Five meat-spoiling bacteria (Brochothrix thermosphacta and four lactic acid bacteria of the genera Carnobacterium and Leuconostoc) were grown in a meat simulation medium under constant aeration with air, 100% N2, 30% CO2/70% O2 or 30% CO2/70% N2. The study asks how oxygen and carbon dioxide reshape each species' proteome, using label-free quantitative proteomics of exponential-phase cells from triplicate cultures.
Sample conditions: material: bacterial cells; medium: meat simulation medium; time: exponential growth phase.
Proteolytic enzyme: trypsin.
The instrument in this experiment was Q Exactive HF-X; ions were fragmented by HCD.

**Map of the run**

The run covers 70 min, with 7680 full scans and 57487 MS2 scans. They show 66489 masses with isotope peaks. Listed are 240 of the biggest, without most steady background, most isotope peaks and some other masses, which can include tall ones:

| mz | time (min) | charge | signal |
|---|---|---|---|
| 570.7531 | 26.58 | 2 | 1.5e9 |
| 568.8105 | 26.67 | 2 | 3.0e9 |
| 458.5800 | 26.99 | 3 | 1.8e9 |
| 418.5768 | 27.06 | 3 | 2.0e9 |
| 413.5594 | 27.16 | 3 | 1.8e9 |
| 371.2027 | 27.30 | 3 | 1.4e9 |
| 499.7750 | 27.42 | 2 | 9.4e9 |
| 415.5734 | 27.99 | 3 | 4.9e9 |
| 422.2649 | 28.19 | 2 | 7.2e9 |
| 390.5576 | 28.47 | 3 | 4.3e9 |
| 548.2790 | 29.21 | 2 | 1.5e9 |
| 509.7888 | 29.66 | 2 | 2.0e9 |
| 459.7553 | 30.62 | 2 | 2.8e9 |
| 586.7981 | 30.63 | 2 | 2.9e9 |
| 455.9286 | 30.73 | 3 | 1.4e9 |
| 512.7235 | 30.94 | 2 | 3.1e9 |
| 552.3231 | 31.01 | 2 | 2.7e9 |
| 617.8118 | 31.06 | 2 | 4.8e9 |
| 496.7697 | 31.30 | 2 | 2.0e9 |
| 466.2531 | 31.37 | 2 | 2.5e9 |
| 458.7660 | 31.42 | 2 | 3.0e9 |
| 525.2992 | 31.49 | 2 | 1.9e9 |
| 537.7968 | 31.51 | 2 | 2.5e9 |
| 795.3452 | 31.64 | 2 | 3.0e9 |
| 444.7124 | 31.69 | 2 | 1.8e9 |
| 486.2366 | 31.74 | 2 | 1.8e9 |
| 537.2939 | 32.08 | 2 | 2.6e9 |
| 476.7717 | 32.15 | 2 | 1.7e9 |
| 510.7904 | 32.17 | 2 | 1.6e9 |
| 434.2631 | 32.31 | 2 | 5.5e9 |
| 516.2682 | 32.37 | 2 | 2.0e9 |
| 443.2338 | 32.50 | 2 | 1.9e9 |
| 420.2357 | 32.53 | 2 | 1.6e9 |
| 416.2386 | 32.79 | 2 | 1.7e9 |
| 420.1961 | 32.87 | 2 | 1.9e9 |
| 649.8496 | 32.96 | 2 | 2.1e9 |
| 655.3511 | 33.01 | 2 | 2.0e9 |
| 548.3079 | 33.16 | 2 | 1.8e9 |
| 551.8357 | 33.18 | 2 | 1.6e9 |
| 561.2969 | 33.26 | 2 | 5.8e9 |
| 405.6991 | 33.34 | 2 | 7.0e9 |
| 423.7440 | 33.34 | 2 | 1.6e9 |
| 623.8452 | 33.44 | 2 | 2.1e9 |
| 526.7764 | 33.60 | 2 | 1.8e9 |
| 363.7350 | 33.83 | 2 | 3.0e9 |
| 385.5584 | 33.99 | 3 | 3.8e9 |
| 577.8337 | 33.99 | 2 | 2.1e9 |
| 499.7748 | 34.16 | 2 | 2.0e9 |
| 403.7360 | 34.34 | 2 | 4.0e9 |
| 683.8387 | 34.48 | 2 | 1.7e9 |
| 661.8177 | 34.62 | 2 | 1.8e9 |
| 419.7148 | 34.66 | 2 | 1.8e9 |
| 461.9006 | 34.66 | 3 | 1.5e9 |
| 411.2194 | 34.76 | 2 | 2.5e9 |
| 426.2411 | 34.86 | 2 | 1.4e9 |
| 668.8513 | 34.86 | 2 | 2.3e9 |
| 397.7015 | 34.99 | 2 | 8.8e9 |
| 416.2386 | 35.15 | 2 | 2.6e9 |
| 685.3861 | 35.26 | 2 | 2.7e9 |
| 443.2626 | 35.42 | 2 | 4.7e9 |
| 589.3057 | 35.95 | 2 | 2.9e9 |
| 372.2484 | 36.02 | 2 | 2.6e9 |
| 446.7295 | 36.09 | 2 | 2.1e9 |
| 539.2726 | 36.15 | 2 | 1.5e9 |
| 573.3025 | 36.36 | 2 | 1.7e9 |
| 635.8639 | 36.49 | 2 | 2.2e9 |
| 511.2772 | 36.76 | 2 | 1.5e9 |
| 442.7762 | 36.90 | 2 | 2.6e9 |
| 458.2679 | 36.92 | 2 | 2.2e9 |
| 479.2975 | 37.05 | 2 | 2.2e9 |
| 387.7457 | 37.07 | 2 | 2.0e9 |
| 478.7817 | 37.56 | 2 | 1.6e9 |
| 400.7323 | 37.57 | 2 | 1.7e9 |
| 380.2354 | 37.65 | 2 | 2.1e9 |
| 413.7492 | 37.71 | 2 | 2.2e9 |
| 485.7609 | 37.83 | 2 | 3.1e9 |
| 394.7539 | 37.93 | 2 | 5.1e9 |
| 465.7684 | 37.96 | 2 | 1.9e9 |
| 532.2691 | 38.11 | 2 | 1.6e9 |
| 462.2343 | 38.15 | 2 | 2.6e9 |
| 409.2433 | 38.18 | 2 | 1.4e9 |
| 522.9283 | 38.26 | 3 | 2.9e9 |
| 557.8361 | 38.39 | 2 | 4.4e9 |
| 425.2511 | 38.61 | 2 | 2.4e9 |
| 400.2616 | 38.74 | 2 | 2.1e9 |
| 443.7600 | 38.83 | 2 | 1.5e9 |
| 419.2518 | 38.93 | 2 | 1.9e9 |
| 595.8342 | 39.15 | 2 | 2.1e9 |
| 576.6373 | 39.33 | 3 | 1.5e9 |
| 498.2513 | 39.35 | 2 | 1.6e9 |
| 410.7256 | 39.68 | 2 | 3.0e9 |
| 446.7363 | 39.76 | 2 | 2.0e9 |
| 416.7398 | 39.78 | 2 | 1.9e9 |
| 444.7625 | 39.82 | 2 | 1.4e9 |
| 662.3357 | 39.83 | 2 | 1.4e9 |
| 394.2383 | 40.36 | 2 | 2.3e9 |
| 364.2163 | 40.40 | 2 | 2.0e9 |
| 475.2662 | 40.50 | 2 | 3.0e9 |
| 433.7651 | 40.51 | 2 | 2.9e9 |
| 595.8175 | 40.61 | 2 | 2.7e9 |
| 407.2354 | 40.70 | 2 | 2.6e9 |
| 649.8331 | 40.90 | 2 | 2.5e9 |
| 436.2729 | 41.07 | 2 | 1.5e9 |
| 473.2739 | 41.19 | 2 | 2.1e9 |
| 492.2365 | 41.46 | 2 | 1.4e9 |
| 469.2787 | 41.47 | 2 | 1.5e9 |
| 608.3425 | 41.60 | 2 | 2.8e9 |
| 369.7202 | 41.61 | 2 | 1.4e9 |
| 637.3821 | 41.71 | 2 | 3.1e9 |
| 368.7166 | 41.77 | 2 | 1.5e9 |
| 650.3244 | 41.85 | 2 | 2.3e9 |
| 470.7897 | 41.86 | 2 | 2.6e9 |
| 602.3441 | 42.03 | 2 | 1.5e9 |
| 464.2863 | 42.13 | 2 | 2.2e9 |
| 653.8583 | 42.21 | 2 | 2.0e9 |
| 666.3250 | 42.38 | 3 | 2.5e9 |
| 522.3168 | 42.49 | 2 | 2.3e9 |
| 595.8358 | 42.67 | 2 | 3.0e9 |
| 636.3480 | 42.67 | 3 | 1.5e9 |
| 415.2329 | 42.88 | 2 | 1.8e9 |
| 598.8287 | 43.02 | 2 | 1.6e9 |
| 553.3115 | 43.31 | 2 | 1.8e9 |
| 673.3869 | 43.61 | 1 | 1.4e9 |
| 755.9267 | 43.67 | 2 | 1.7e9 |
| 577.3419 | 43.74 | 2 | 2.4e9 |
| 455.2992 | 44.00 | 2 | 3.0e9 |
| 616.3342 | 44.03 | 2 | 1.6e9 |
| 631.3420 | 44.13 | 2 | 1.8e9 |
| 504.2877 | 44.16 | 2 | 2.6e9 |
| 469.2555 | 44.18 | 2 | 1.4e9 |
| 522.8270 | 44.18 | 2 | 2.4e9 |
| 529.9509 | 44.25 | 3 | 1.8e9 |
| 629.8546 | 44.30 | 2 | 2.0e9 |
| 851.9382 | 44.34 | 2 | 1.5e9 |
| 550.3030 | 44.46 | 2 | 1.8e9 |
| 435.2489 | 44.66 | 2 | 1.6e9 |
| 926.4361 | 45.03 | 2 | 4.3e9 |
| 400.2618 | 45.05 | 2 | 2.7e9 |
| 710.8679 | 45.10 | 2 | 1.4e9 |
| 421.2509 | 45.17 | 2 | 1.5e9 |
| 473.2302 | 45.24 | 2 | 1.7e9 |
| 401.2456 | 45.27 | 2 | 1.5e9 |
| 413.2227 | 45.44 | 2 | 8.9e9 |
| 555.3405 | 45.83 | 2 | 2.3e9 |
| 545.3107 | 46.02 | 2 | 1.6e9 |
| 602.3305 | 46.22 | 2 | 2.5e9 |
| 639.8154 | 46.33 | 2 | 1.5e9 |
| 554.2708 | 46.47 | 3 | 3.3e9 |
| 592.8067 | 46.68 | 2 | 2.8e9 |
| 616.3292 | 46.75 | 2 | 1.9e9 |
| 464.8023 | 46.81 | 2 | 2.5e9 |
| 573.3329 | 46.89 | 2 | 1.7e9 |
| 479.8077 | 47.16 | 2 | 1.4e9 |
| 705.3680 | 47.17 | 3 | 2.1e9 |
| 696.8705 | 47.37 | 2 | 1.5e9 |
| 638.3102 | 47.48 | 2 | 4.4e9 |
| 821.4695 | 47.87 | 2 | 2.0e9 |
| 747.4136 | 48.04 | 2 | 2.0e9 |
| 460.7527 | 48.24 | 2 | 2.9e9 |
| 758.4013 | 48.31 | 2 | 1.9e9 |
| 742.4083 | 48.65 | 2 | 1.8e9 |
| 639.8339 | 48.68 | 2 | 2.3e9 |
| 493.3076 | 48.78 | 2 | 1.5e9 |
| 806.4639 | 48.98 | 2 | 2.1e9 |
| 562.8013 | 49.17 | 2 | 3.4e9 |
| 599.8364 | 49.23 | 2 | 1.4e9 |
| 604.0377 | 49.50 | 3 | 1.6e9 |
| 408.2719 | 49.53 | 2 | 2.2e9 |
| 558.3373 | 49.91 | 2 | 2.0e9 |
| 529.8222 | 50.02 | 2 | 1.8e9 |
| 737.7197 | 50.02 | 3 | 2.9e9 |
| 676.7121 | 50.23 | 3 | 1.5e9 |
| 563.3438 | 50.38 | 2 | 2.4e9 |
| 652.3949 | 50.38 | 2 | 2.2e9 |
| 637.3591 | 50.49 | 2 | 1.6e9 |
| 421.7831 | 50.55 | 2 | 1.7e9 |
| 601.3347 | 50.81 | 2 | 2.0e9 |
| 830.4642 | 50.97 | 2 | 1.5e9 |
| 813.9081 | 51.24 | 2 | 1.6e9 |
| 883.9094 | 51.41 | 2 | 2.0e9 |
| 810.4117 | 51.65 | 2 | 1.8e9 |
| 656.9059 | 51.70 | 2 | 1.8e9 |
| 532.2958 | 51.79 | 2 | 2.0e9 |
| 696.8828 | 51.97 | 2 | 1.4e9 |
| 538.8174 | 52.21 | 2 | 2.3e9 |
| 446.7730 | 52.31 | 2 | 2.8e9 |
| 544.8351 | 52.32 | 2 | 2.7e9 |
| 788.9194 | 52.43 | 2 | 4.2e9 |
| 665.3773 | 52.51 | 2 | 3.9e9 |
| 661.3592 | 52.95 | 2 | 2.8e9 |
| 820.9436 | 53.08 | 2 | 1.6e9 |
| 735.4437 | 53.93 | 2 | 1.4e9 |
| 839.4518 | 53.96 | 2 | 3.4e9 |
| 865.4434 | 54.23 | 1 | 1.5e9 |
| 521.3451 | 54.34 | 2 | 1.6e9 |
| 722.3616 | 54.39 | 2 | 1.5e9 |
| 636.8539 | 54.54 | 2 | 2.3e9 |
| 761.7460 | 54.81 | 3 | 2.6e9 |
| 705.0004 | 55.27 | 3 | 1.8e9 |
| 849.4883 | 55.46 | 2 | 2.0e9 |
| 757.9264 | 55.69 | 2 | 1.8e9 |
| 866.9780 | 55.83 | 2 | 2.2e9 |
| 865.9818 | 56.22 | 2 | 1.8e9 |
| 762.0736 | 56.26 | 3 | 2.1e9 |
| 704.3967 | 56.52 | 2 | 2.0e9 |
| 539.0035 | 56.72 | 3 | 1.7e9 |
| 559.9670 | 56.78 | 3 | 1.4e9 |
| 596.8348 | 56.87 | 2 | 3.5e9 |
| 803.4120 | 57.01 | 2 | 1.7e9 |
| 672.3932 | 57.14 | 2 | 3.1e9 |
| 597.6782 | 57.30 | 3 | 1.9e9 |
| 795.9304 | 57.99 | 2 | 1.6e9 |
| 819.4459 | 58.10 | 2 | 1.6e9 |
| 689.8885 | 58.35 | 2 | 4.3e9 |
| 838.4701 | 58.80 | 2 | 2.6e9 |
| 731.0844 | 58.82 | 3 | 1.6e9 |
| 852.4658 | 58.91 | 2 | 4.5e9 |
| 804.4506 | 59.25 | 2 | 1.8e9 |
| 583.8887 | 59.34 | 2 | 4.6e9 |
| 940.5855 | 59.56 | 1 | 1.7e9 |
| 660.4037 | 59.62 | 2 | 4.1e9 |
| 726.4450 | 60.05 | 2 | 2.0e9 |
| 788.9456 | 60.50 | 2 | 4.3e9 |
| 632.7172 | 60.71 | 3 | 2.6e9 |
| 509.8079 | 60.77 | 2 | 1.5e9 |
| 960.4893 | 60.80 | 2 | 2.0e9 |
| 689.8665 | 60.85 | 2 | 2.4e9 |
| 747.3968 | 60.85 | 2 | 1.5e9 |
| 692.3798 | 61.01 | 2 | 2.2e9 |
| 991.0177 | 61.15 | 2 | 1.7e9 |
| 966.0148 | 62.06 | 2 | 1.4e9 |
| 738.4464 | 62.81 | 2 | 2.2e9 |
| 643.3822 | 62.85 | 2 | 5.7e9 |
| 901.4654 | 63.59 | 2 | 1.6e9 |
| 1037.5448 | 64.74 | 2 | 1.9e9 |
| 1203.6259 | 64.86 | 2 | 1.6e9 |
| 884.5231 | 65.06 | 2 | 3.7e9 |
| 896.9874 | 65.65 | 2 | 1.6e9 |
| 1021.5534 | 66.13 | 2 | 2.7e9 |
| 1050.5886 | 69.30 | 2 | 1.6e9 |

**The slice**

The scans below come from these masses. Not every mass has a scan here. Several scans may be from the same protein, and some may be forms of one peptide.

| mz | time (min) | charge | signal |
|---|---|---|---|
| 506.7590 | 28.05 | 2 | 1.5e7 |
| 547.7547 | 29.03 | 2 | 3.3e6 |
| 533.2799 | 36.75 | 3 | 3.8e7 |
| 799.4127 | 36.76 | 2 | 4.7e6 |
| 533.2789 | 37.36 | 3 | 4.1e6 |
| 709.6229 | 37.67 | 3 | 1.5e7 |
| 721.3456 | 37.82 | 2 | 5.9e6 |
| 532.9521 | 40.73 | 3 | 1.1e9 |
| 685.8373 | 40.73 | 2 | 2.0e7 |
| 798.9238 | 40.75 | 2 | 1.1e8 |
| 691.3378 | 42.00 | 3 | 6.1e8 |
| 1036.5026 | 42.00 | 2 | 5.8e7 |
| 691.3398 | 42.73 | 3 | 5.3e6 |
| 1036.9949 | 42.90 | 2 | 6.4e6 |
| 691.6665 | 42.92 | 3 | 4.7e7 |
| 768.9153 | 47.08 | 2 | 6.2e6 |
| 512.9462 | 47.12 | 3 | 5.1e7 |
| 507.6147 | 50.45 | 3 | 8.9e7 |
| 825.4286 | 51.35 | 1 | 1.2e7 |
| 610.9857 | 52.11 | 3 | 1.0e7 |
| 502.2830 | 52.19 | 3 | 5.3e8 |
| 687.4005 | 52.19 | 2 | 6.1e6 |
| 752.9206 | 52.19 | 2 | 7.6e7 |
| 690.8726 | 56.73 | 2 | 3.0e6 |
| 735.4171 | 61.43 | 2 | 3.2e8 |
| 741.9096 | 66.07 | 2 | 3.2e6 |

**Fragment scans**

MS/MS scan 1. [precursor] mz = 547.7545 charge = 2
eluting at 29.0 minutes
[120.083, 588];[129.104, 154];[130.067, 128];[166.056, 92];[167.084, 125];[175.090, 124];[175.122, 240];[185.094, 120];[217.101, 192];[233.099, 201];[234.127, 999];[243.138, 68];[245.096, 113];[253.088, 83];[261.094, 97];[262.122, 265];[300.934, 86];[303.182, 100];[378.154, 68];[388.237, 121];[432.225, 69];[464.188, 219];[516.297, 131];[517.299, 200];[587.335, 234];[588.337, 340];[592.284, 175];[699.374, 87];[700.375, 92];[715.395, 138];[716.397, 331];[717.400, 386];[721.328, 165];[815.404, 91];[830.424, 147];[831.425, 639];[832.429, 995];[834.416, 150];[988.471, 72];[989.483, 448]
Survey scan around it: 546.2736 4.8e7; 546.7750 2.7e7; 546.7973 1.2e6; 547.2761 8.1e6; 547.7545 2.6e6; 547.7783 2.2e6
Fragment assignments: 166.056 y1+ | 253.088 y2+ | 464.188 y4+ | 592.284 y5+ | 721.328 y6+ | 834.416 y7+ | 261.094 b2+ | 233.099 a2+
Best hit: EMLEKPNSM[Oxidation], fairly high

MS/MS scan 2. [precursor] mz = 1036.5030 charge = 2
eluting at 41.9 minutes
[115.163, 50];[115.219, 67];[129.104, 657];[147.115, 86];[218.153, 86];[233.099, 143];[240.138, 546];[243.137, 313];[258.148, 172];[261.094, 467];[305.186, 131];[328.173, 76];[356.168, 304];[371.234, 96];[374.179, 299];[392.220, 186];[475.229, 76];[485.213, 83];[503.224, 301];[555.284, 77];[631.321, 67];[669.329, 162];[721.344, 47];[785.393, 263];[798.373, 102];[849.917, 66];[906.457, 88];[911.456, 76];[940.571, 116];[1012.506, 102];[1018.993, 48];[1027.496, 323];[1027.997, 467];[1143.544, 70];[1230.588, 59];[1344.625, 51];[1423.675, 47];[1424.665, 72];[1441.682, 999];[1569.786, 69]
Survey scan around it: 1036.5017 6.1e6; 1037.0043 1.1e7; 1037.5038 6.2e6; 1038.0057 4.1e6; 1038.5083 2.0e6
Compared with scan 1, the neutral mass is about 977.50 Da heavier. Recurring here: that scan's b2+. Shifted by that mass: scan 1's y1+ to 1143.544 (y10+ here), y2+ to 1230.588 (y11+ here), y4+ to 1441.682 (y13+ here), y5+ to 1569.786 (y14+ here).
Fragment assignments: 147.115 y1+ | 218.153 y2+ | 305.186 y3+ | 392.220 y4+ | 555.284 y5+ | 669.329 y6+ | 798.373 y7+ | 911.456 y8+ | 1012.506 y9+ | 1143.544 y10+ | 1230.588 y11+ | 1344.625 y12+ | 1441.682 y13+ | 721.344 y13++ | 1569.786 y14+ | 785.393 y14++ | 849.917 y15++ | 906.457 y16++ | 261.094 b2+ | 374.179 b3+ | 503.224 b4+ | 631.321 b5+ | 129.104 y1-H2O+ | 1423.675 y13-H2O+ | 1424.665 y13-NH3+ | 356.168 b3-H2O+ | 485.213 b4-H2O+ | 233.099 a2+ | 475.229 a4+ | 1027.496 precursor-H2O++ | 1027.997 precursor-NH3++ | 240.138 EK-H2O internal | 243.137 LE internal | 258.148 EK internal | 371.234 LEK internal
Best hit: EMLEKPNSMTLENYSSAK, high

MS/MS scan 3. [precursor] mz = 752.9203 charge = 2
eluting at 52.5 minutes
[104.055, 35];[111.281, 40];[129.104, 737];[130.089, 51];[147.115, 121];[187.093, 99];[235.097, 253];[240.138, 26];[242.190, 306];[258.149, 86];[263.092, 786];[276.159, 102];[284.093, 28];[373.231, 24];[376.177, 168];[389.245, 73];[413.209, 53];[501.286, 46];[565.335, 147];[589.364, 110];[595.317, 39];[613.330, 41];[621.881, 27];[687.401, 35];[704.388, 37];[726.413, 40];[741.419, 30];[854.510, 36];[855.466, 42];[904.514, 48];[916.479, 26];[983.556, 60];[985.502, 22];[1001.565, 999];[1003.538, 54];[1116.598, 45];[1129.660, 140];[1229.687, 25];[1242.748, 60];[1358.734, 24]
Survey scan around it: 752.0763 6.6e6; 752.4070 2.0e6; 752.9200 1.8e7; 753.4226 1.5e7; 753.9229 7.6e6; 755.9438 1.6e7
Fragment assignments: 147.115 y1+ | 276.159 y2+ | 389.245 y3+ | 589.364 y5+ | 704.388 y6+ | 904.514 y8+ | 1001.565 y9+ | 501.286 y9++ | 1129.660 y10+ | 565.335 y10++ | 1242.748 y11+ | 621.881 y11++ | 687.401 y12++ | 263.092 b2+ | 376.177 b3+ | 916.479 b8+ | 1116.598 b10+ | 1229.687 b11+ | 1358.734 b12+ | 129.104 y1-H2O+ | 130.089 y1-NH3+ | 258.149 y2-H2O+ | 983.556 y9-H2O+ | 985.502 b9-H2O+ | 235.097 a2+ | 242.190 IK internal | 373.231 MIK internal | 413.209 PSID internal | 613.330 PSIDSL internal | 104.055 imm M
Best hit: MMIKPSIDSLLEK, high

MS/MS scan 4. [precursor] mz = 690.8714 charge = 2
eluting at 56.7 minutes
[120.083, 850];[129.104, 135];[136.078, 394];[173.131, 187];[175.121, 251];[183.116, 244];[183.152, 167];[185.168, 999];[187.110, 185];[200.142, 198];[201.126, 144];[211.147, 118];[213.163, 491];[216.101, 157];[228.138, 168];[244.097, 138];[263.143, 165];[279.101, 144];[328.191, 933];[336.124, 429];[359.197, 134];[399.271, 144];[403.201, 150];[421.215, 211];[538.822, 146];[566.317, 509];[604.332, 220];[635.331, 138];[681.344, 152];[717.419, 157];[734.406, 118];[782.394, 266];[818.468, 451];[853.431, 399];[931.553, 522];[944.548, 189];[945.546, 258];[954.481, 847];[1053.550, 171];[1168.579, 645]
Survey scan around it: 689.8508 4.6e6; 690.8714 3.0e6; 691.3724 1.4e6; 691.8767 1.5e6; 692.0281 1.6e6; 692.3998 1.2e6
Fragment assignments: 263.143 y2+ | 566.317 y4+ | 681.344 y5+ | 782.394 y6+ | 853.431 y7+ | 954.481 y8+ | 1053.550 y9+ | 1168.579 y10+ | 213.163 b2+ | 328.191 b3+ | 185.168 a2+ | 173.131 VT-CO internal | 183.116 VT-H2O internal | 201.126 VT internal | 120.083 imm F
Best hit: LVDVTATDFRPF, high

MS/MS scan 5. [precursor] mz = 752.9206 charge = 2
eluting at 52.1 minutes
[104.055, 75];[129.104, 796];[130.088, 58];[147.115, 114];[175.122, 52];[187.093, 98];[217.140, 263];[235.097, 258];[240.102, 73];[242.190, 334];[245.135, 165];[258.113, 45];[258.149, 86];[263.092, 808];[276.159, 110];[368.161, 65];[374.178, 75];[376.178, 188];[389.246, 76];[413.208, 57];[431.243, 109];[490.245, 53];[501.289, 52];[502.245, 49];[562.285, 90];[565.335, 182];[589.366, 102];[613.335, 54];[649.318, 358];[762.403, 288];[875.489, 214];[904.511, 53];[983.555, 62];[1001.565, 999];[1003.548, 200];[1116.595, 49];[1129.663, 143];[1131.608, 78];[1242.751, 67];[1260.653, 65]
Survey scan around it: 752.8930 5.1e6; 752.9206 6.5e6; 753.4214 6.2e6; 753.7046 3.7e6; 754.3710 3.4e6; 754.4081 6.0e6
The same precursor as scan 3 and at about the same time. The peaks in common include that scan's y3+, y5+, y8+, y9+, y9++, y10+, y10++ and y11+.
Fragment assignments: 147.115 y1+ | 276.159 y2+ | 389.246 y3+ | 589.366 y5+ | 904.511 y8+ | 1001.565 y9+ | 501.289 y9++ | 1129.663 y10+ | 565.335 y10++ | 1242.751 y11+ | 263.092 b2+ | 376.178 b3+ | 1116.595 b10+ | 129.104 y1-H2O+ | 130.088 y1-NH3+ | 258.149 y2-H2O+ | 983.555 y9-H2O+ | 235.097 a2+ | 242.190 IK internal | 413.208 PSID internal | 104.055 imm M
Best hit: MMIKPSIDSLLEK, high
Likely interfering peptide: MLEQQLLSMGQAR, 2+, precursor 752.89. Ions: 175.122 y1+ | 245.135 b2+ | 374.178 b3+ | 431.243 y4+ | 562.285 y5+ | 649.318 y6+ | 762.403 y7+ | 875.489 y8+ | 1003.548 y9+ | 1131.608 y10+ | 1260.653 y11+

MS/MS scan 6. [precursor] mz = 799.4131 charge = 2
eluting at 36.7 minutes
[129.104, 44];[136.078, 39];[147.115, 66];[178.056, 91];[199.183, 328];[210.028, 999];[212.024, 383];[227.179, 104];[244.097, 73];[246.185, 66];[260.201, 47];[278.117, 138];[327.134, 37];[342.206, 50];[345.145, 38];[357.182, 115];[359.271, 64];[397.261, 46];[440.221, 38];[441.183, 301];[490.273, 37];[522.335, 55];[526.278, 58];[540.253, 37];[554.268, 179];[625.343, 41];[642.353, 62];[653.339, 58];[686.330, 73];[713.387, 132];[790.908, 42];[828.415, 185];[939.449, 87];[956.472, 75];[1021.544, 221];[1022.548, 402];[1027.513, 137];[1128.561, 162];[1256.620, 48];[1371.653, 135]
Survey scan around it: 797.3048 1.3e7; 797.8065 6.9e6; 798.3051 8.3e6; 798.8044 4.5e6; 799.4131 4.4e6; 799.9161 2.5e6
Fragment assignments: 147.115 y1+ | 260.201 y2+ | 397.261 y3+ | 713.387 y6+ | 828.415 y7+ | 1027.513 y9+ | 1128.561 y10+ | 1256.620 y12+ | 1371.653 y13+ | 686.330 y13++ | 227.179 b2+ | 342.206 b3+ | 642.353 b7+ | 129.104 y1-H2O+ | 939.449 b10-NH3+ | 199.183 a2+ | 790.908 precursor-NH3++ | 244.097 DGA internal | 345.145 DGAT internal | 357.182 IDGA internal
Best hit: IIDGATAQN[Deamidated]AMNHIK, high

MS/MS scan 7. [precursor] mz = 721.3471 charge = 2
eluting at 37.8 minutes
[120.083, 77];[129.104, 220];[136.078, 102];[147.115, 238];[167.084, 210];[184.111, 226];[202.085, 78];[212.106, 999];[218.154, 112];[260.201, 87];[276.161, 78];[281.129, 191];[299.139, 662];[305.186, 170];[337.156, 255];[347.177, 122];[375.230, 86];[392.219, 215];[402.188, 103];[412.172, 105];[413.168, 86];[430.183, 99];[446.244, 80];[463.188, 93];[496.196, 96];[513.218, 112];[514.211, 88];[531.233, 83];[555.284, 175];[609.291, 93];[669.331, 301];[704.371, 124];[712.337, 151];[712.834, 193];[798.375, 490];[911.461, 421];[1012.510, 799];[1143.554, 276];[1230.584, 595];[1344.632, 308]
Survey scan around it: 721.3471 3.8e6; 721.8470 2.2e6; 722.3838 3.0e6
Against scan 2, the neutral mass is about 630.31 Da lighter. Shared peaks include scan 2's y5+, y6+, y7+, y8+, y9+, y10+, y11+ and y12+.
Fragment assignments: 147.115 y1+ | 218.154 y2+ | 305.186 y3+ | 392.219 y4+ | 555.284 y5+ | 669.331 y6+ | 798.375 y7+ | 911.461 y8+ | 1012.510 y9+ | 1143.554 y10+ | 1230.584 y11+ | 1344.632 y12+ | 212.106 b2+ | 299.139 b3+ | 430.183 b4+ | 531.233 b5+ | 129.104 y1-H2O+ | 281.129 b3-H2O+ | 412.172 b4-H2O+ | 513.218 b5-H2O+ | 184.111 a2+ | 402.188 a4+ | 712.337 precursor-H2O++ | 712.834 precursor-NH3++ | 202.085 NS internal | 136.078 imm Y
Best hit: PNSMTLENYSSAK, high

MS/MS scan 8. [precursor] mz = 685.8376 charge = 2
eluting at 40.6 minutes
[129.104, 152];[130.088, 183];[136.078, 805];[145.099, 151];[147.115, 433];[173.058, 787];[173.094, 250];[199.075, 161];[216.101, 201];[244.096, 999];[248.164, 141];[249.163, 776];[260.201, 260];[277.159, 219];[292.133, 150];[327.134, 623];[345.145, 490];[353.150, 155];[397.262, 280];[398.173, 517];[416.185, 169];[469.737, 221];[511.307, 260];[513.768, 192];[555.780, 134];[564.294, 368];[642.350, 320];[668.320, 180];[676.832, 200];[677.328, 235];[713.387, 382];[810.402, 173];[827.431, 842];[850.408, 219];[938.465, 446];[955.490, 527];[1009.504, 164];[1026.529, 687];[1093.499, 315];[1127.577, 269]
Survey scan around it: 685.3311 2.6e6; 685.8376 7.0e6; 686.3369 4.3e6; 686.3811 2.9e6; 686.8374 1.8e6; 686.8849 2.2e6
Compared with scan 6, the neutral mass is about 227.15 Da lighter. The peaks in common include that scan's y1+, y2+, y3+ and y6+.
Fragment assignments: 147.115 y1+ | 260.201 y2+ | 397.262 y3+ | 511.307 y4+ | 642.350 y5+ | 713.387 y6+ | 827.431 y7+ | 955.490 y8+ | 1026.529 y9+ | 513.768 y9++ | 1127.577 y10+ | 564.294 y10++ | 173.058 b2+ | 244.096 b3+ | 345.145 b4+ | 416.185 b5+ | 129.104 y1-H2O+ | 130.088 y1-NH3+ | 810.402 y7-NH3+ | 938.465 y8-NH3+ | 469.737 y8-NH3++ | 1009.504 y9-NH3+ | 555.780 y10-NH3++ | 327.134 b4-H2O+ | 398.173 b5-H2O+ | 216.101 a3+ | 676.832 precursor-H2O++ | 677.328 precursor-NH3++ | 145.099 AT-CO internal | 173.094 AT internal
Best hit: DGATAQNAMNHIK, high

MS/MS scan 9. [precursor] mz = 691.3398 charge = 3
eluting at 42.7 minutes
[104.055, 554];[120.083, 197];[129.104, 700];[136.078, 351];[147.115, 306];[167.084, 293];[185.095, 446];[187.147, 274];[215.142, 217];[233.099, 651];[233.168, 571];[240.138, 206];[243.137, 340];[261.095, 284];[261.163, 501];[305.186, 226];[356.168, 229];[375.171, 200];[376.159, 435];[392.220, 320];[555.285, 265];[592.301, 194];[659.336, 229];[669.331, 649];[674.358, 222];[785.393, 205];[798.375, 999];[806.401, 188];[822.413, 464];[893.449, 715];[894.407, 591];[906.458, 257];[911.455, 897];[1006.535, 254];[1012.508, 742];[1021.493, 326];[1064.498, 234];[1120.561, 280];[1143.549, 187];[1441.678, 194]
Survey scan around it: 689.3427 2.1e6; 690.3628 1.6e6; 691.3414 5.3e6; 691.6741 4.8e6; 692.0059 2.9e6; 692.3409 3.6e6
Same neutral mass as scan 2, in a different charge state. Shared peaks include that scan's y6+, y7+, y8+, y9+, y10+, y13+, y14++ and y16++.
Fragment assignments: 147.115 y1+ | 305.186 y3+ | 392.220 y4+ | 555.285 y5+ | 669.331 y6+ | 798.375 y7+ | 911.455 y8+ | 1012.508 y9+ | 1143.549 y10+ | 1441.678 y13+ | 785.393 y14++ | 906.458 y16++ | 261.095 b2+ | 129.104 y1-H2O+ | 893.449 y8-H2O+ | 356.168 b3-H2O+ | 233.099 a2+ | 187.147 TL-CO internal | 215.142 TL internal | 243.137 LE internal | 104.055 imm M | 136.078 imm Y
Best hit: EMLEKPNSMTLENYSSAK, high

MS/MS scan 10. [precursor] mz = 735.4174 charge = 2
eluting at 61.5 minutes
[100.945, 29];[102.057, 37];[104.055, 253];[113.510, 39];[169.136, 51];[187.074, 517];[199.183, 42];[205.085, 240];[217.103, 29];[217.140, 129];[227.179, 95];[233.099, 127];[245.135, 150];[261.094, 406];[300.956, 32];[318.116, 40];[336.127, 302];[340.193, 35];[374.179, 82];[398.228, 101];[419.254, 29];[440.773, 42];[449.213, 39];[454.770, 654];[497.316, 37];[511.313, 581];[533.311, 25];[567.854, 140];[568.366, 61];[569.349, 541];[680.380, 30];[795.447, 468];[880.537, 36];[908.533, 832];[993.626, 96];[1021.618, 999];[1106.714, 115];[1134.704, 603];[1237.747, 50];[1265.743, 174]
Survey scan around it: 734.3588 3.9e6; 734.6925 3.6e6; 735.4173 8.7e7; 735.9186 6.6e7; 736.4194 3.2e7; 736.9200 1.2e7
Fragment assignments: 205.085 y2+ | 336.127 y3+ | 449.213 y4+ | 569.349 b5+ | 795.447 b7+ | 398.228 b7++ | 908.533 b8+ | 454.770 b8++ | 1021.618 b9+ | 511.313 b9++ | 1134.704 b10+ | 567.854 b10++ | 1265.743 b11+ | 187.074 y2-H2O+ | 318.116 y3-H2O+ | 880.537 a8+ | 993.626 a9+ | 1106.714 a10+ | 1237.747 a11+ | 199.183 LL-CO internal | 217.140 LM-CO internal | 227.179 LL internal | 233.099 ME-CO internal | 245.135 LM internal | 261.094 ME internal | 340.193 PEL internal | 374.179 LME internal | 102.057 imm E | 104.055 imm M
Best hit: RLLADPELLLMEG, high

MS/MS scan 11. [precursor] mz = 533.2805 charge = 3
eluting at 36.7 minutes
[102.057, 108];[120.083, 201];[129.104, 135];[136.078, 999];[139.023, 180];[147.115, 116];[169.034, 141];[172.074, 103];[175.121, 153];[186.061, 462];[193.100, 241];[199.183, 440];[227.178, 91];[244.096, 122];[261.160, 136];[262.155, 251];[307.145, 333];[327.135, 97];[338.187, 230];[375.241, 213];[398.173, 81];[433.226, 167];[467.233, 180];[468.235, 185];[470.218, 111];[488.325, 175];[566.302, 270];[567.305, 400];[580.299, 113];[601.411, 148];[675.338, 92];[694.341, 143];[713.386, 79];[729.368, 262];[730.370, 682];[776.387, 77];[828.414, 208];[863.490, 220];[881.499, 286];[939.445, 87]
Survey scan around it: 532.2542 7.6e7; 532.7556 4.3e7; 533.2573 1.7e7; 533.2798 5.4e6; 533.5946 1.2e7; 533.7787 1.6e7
Same neutral mass as scan 6, in a different charge state and at about the same time. Shared peaks include that scan's b2+, y1+, y6+ and y7+.
Fragment assignments: 147.115 y1+ | 713.386 y6+ | 828.414 y7+ | 227.178 b2+ | 470.218 y8-NH3++ | 939.445 b10-NH3+ | 199.183 a2+
Best hit: IIDGATAQN[Deamidated]AMNHIK, low or IIDGATAQNAMN[Deamidated]HIK, very low

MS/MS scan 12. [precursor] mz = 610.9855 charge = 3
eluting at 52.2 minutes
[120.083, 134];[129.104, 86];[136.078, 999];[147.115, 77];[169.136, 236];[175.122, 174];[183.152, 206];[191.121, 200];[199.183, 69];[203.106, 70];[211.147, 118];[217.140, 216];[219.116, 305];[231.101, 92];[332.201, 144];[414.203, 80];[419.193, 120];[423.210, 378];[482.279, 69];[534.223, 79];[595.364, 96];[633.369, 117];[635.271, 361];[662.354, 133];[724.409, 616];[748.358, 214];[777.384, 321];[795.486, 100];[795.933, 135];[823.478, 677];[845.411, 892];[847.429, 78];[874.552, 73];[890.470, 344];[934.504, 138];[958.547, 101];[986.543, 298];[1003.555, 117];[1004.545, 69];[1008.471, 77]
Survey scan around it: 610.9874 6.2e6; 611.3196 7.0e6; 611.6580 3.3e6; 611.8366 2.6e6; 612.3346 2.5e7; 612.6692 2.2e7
Fragment assignments: 175.122 y1+ | 419.193 y3+ | 534.223 y4+ | 635.271 y5+ | 748.358 y6+ | 845.411 y7+ | 423.210 y7++ | 1008.471 y8+ | 482.279 b4+ | 595.364 b5+ | 724.409 b6+ | 823.478 b7+ | 986.543 b8+ | 414.203 y7-H2O++ | 795.486 a7+ | 958.547 a8+ | 183.152 PL-CO internal | 211.147 PL internal | 136.078 imm Y
Best hit: RPDLLEVYPLTDEDR, fairly high

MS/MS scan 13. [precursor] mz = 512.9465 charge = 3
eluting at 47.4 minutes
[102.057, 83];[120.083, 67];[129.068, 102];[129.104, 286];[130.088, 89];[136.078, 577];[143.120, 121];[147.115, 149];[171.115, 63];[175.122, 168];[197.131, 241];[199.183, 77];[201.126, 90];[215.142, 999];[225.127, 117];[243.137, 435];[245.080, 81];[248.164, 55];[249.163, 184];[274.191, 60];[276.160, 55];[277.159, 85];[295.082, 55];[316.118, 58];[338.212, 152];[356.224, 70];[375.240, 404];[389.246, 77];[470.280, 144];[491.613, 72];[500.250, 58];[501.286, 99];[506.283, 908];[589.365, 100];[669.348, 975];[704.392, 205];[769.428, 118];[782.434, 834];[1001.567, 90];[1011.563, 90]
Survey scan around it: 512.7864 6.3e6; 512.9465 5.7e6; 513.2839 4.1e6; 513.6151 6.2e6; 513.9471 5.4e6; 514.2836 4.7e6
Relative to scan 5, the neutral mass is about 31.99 Da heavier. Recurring here: that scan's y1+, y2+, y3+, y5+, y9+ and y9++. Moved by the same mass: scan 5's b2+ to 295.082.
Fragment assignments: 147.115 y1+ | 276.160 y2+ | 389.246 y3+ | 589.365 y5+ | 704.392 y6+ | 1001.567 y9+ | 501.286 y9++ | 295.082 b2+ | 129.104 y1-H2O+ | 130.088 y1-NH3+ | 491.613 precursor-CH4SO+++ | 102.057 imm E
Best hit: M[Oxidation]M[Oxidation]IKPSIDSLLEK, fairly high
Likely interfering peptide: EILYMTVR, 2+, precursor 512.79. Ions: 175.122 y1+ | 243.137 b2+ | 274.191 y2+ | 356.224 b3+ | 375.240 y3+ | 506.283 y4+ | 669.348 y5+ | 782.434 y6+

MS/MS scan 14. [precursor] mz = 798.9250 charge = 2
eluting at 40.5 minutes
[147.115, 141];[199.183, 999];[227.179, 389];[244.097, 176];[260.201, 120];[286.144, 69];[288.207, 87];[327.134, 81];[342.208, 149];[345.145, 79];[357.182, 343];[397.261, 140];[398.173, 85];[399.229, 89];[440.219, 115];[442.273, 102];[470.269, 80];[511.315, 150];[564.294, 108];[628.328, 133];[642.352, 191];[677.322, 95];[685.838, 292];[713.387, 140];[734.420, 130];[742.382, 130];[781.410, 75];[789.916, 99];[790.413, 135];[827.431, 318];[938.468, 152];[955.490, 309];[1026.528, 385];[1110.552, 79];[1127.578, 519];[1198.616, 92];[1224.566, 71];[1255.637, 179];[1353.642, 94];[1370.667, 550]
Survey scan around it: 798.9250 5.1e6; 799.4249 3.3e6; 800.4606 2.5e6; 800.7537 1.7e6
Compared with scan 6, this peptide measures about 0.98 Da lighter. Shared peaks include that scan's b2+, b3+, b7+, y1+, y2+, y3+ and y6+. Shifted by that mass: that scan's y7+ to 827.431, y9+ to 1026.528, y10+ to 1127.578, y12+ to 1255.637, y13+ to 1370.667.
Fragment assignments: 147.115 y1+ | 260.201 y2+ | 397.261 y3+ | 713.387 y6+ | 827.431 y7+ | 1026.528 y9+ | 1127.578 y10+ | 564.294 y10++ | 1198.616 y11+ | 1255.637 y12+ | 628.328 y12++ | 1370.667 y13+ | 685.838 y13++ | 742.382 y14++ | 227.179 b2+ | 342.208 b3+ | 399.229 b4+ | 470.269 b5+ | 642.352 b7+ | 955.490 b10+ | 1110.552 y10-NH3+ | 1353.642 y13-NH3+ | 677.322 y13-NH3++ | 938.468 b10-NH3+ | 199.183 a2+ | 442.273 a5+ | 789.916 precursor-H2O++ | 790.413 precursor-NH3++ | 244.097 DGA internal | 286.144 IDG internal | 345.145 DGAT internal | 357.182 IDGA internal
Best hit: IIDGATAQNAMNHIK, high

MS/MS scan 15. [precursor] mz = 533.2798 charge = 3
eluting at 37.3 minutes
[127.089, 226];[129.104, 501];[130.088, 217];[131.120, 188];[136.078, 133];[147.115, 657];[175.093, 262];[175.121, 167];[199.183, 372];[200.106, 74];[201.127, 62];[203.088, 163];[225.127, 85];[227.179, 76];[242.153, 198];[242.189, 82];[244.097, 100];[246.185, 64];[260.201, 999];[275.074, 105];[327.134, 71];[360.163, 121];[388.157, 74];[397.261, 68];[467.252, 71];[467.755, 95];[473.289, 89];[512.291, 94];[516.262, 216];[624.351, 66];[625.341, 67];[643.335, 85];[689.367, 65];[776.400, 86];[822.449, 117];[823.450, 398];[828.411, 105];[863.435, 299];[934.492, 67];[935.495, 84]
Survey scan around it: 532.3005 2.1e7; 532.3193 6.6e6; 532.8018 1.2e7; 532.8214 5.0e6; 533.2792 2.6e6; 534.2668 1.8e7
Same neutral mass as scan 6, at another charge. A modification may sit on another residue here, which would move the fragments between the two sites. The peaks in common include scan 6's b2+, y1+, y2+, y3+ and y7+.
Fragment assignments: 147.115 y1+ | 260.201 y2+ | 397.261 y3+ | 512.291 y4+ | 643.335 y5+ | 828.411 y7+ | 227.179 b2+ | 129.104 y1-H2O+ | 130.088 y1-NH3+ | 242.189 y2-H2O+ | 624.351 b7-H2O+ | 199.183 a2+ | 244.097 DGA internal
Best hit: IIDGATAQNAMN[Deamidated]HIK, high

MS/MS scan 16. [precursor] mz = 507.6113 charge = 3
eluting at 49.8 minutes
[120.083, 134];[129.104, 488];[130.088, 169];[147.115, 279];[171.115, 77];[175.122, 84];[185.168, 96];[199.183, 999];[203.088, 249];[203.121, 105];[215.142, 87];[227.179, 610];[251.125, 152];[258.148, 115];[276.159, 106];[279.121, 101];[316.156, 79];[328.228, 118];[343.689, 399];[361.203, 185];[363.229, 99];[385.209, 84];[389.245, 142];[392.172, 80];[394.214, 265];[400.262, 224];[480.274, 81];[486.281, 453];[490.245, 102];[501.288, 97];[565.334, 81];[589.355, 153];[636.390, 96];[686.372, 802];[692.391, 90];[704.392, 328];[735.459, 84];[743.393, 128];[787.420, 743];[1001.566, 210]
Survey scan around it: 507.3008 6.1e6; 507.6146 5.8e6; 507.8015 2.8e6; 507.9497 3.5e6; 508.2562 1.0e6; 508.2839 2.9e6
Fragment assignments: 147.115 y1+ | 276.159 y2+ | 389.245 y3+ | 704.392 y6+ | 1001.566 y9+ | 501.288 y9++ | 565.334 y10++ | 392.172 b3+ | 129.104 y1-H2O+ | 130.088 y1-NH3+ | 258.148 y2-H2O+ | 486.281 precursor-CH4SO+++ | 316.156 SID internal
Best hit: M[Oxidation]MIKPSIDSLLEK, low or MM[Oxidation]IKPSIDSLLEK, low

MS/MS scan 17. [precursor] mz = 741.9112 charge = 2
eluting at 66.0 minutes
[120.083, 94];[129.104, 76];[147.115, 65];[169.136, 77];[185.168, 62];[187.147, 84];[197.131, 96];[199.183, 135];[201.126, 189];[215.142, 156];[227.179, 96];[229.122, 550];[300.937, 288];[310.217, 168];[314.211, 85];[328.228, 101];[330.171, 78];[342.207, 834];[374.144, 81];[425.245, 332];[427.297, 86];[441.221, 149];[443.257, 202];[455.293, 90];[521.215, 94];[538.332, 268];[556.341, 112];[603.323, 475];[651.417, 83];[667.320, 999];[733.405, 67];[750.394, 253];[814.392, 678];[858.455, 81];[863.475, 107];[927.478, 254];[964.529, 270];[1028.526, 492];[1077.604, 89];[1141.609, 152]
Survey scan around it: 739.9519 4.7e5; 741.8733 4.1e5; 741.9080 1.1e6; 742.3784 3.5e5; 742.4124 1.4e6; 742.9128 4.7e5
Fragment assignments: 147.115 y1+ | 441.221 y3+ | 667.320 y5+ | 814.392 y6+ | 927.478 y7+ | 1028.526 y8+ | 1141.609 y9+ | 229.122 b2+ | 342.207 b3+ | 455.293 b4+ | 556.341 b5+ | 129.104 y1-H2O+ | 603.323 y5-CH4SO+ | 750.394 y6-CH4SO+ | 863.475 y7-CH4SO+ | 964.529 y8-CH4SO+ | 538.332 b5-H2O+ | 651.417 b6-H2O+ | 201.126 a2+ | 314.211 a3+ | 427.297 a4+ | 187.147 LT-CO internal | 197.131 LT-H2O internal | 199.183 IL-CO internal | 215.142 LT internal | 227.179 IL internal | 310.217 ILT-H2O internal | 328.228 ILT internal | 374.144 PEM[Oxidation] internal | 443.257 DILT internal | 521.215 FPEM[Oxidation] internal | 120.083 imm F
Best hit: IDILTLFPEM[Oxidation]FK, high

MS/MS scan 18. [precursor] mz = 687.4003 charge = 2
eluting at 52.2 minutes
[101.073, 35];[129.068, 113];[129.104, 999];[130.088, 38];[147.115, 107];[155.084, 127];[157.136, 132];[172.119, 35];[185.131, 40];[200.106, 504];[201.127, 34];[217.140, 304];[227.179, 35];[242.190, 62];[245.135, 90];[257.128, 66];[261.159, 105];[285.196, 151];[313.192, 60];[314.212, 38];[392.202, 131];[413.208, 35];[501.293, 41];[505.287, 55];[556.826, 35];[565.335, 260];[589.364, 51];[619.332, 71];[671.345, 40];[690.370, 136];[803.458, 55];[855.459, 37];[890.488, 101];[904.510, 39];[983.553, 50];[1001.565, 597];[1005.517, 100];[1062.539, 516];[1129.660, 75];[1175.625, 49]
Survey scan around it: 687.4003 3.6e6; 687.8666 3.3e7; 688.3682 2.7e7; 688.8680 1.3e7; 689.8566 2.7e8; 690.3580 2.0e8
Relative to scan 3, this peptide measures about 131.04 Da lighter. The peaks in common include that scan's y1+, y5+, y8+, y9+, y10+ and y10++. Moved by the same mass: scan 3's b3+ to 245.135 (b2+ here).
Fragment assignments: 147.115 y1+ | 589.364 y5+ | 904.510 y8+ | 1001.565 y9+ | 1129.660 y10+ | 565.335 y10++ | 245.135 b2+ | 129.104 y1-H2O+ | 130.088 y1-NH3+ | 983.553 y9-H2O+ | 556.826 y10-NH3++ | 217.140 a2+ | 314.212 SLL internal | 413.208 PSID internal
Best hit: MIKPSIDSLLEK, fairly high
Likely interfering peptide: GAAIGDSLANIMNK, 2+, precursor 687.87. Ions: 129.068 b2+ | 200.106 b3+ | 261.159 y2+ | 313.192 b4+ | 392.202 y3+ | 505.287 y4+ | 619.332 y5+ | 690.370 y6+ | 803.458 y7+ | 890.488 y8+ | 1005.517 y9+ | 1062.539 y10+ | 1175.625 y11+

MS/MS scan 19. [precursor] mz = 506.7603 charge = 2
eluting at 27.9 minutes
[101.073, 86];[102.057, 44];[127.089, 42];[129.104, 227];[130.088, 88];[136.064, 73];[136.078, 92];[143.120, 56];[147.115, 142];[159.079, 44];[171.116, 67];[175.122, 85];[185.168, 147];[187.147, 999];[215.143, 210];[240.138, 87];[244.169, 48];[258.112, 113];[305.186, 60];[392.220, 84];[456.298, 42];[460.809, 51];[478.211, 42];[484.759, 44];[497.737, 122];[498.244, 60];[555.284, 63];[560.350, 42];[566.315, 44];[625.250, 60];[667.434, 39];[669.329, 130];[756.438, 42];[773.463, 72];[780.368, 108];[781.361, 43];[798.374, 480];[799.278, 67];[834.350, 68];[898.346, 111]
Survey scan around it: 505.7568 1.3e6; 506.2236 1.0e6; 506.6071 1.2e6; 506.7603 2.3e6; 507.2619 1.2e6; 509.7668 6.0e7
Compared with scan 7, the neutral mass is about 429.17 Da lighter. Recurring here: that scan's y1+, y3+, y4+, y5+, y6+ and y7+.
Fragment assignments: 147.115 y1+ | 305.186 y3+ | 392.220 y4+ | 555.284 y5+ | 669.329 y6+ | 798.374 y7+ | 215.143 b2+ | 129.104 y1-H2O+ | 130.088 y1-NH3+ | 780.368 y7-H2O+ | 187.147 a2+ | 498.244 precursor-NH3++ | 159.079 SA internal | 102.057 imm E | 136.078 imm Y
Best hit: TLENYSSAK, high

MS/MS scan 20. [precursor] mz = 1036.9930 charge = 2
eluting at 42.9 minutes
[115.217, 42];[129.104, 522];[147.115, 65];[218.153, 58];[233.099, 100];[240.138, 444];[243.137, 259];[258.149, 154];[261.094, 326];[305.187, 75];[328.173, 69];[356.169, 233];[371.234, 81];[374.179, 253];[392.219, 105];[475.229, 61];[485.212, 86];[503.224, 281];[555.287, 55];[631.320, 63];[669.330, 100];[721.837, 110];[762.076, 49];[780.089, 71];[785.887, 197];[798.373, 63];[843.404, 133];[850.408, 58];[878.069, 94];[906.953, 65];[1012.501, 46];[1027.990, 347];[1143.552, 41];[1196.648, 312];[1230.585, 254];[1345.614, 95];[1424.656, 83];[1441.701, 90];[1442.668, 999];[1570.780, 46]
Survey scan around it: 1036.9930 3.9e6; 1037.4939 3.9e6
Compared with scan 9, this peptide measures about 0.97 Da heavier. The peaks in common include scan 9's y1+, y3+, y4+, y5+, y6+, y7+, y9+ and y10+. Shifted by that mass, divided by the ion's charge: scan 9's y13+ to 1442.668, y14++ to 785.887, y16++ to 906.953.
Fragment assignments: 147.115 y1+ | 218.153 y2+ | 305.187 y3+ | 392.219 y4+ | 555.287 y5+ | 669.330 y6+ | 798.373 y7+ | 1012.501 y9+ | 1143.552 y10+ | 1230.585 y11+ | 1345.614 y12+ | 1442.668 y13+ | 721.837 y13++ | 785.887 y14++ | 850.408 y15++ | 906.953 y16++ | 261.094 b2+ | 374.179 b3+ | 503.224 b4+ | 631.320 b5+ | 843.404 b7+ | 129.104 y1-H2O+ | 1424.656 y13-H2O+ | 356.169 b3-H2O+ | 485.212 b4-H2O+ | 233.099 a2+ | 475.229 a4+ | 1027.990 precursor-H2O++ | 240.138 EK-H2O internal | 243.137 LE internal | 258.149 EK internal | 371.234 LEK internal
Best hit: EMLEKPN[Deamidated]SMTLENYSSAK, high

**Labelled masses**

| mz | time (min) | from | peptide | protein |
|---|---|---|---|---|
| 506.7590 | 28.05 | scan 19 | TLENYSSAK | rpoZ |
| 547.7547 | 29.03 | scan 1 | EMLEKPNSM[Oxidation] | rpoZ |
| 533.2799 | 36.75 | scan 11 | IIDGATAQN[Deamidated]AMNHIK (uncertain) | pdhC, if the peptide is right |
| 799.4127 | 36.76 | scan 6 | IIDGATAQN[Deamidated]AMNHIK | pdhC |
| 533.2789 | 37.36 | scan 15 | IIDGATAQNAMN[Deamidated]HIK | pdhC |
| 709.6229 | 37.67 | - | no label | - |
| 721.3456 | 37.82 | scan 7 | PNSMTLENYSSAK | rpoZ |
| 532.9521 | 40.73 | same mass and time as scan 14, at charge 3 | IIDGATAQNAMNHIK | pdhC |
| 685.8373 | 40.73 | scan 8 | DGATAQNAMNHIK | pdhC |
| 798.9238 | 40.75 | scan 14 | IIDGATAQNAMNHIK | pdhC |
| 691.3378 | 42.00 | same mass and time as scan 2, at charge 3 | EMLEKPNSMTLENYSSAK | rpoZ |
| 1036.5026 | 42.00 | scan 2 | EMLEKPNSMTLENYSSAK | rpoZ |
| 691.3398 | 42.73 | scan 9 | EMLEKPNSMTLENYSSAK | rpoZ |
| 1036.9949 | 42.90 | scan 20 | EMLEKPN[Deamidated]SMTLENYSSAK | rpoZ |
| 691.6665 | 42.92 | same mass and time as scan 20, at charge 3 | EMLEKPN[Deamidated]SMTLENYSSAK | rpoZ |
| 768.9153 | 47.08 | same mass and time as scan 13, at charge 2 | M[Oxidation]M[Oxidation]IKPSIDSLLEK | rpoZ |
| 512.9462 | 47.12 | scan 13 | M[Oxidation]M[Oxidation]IKPSIDSLLEK | rpoZ |
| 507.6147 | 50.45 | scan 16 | M[Oxidation]MIKPSIDSLLEK (site uncertain) | rpoZ |
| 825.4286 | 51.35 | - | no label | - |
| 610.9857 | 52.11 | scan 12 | RPDLLEVYPLTDEDR | trmD |
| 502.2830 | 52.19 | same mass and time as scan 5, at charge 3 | MMIKPSIDSLLEK | rpoZ |
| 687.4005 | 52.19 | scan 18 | MIKPSIDSLLEK | rpoZ |
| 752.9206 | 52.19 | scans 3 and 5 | MMIKPSIDSLLEK | rpoZ |
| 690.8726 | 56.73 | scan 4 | LVDVTATDFRPF | trmD |
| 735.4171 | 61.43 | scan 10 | RLLADPELLLMEG | pdhC |
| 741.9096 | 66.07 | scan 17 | IDILTLFPEM[Oxidation]FK | trmD |

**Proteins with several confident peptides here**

- Scans 1, 2, 3, 5, 7, 9, 13, 16, 18, 19 and 20: 6 peptides of DNA-directed RNA polymerase subunit omega (rpoZ, A0A291KIU7). These scans cover residues 1-13 and 30-47 of its 71 residues.
- Scans 4, 12 and 17: 3 peptides of tRNA (guanine-N(1)-)-methyltransferase (trmD, A0A1D2LVN2). These scans cover residues 3-14, 30-41 and 219-233 of its 249 residues.
- Scans 6, 8, 10, 14 and 15: 3 peptides of Dihydrolipoamide acetyltransferase component of pyruvate dehydrogenase complex (pdhC, A0A2X0S2Z0). These scans cover residues 412-439 of its 439 residues. Scan 11 may belong here too.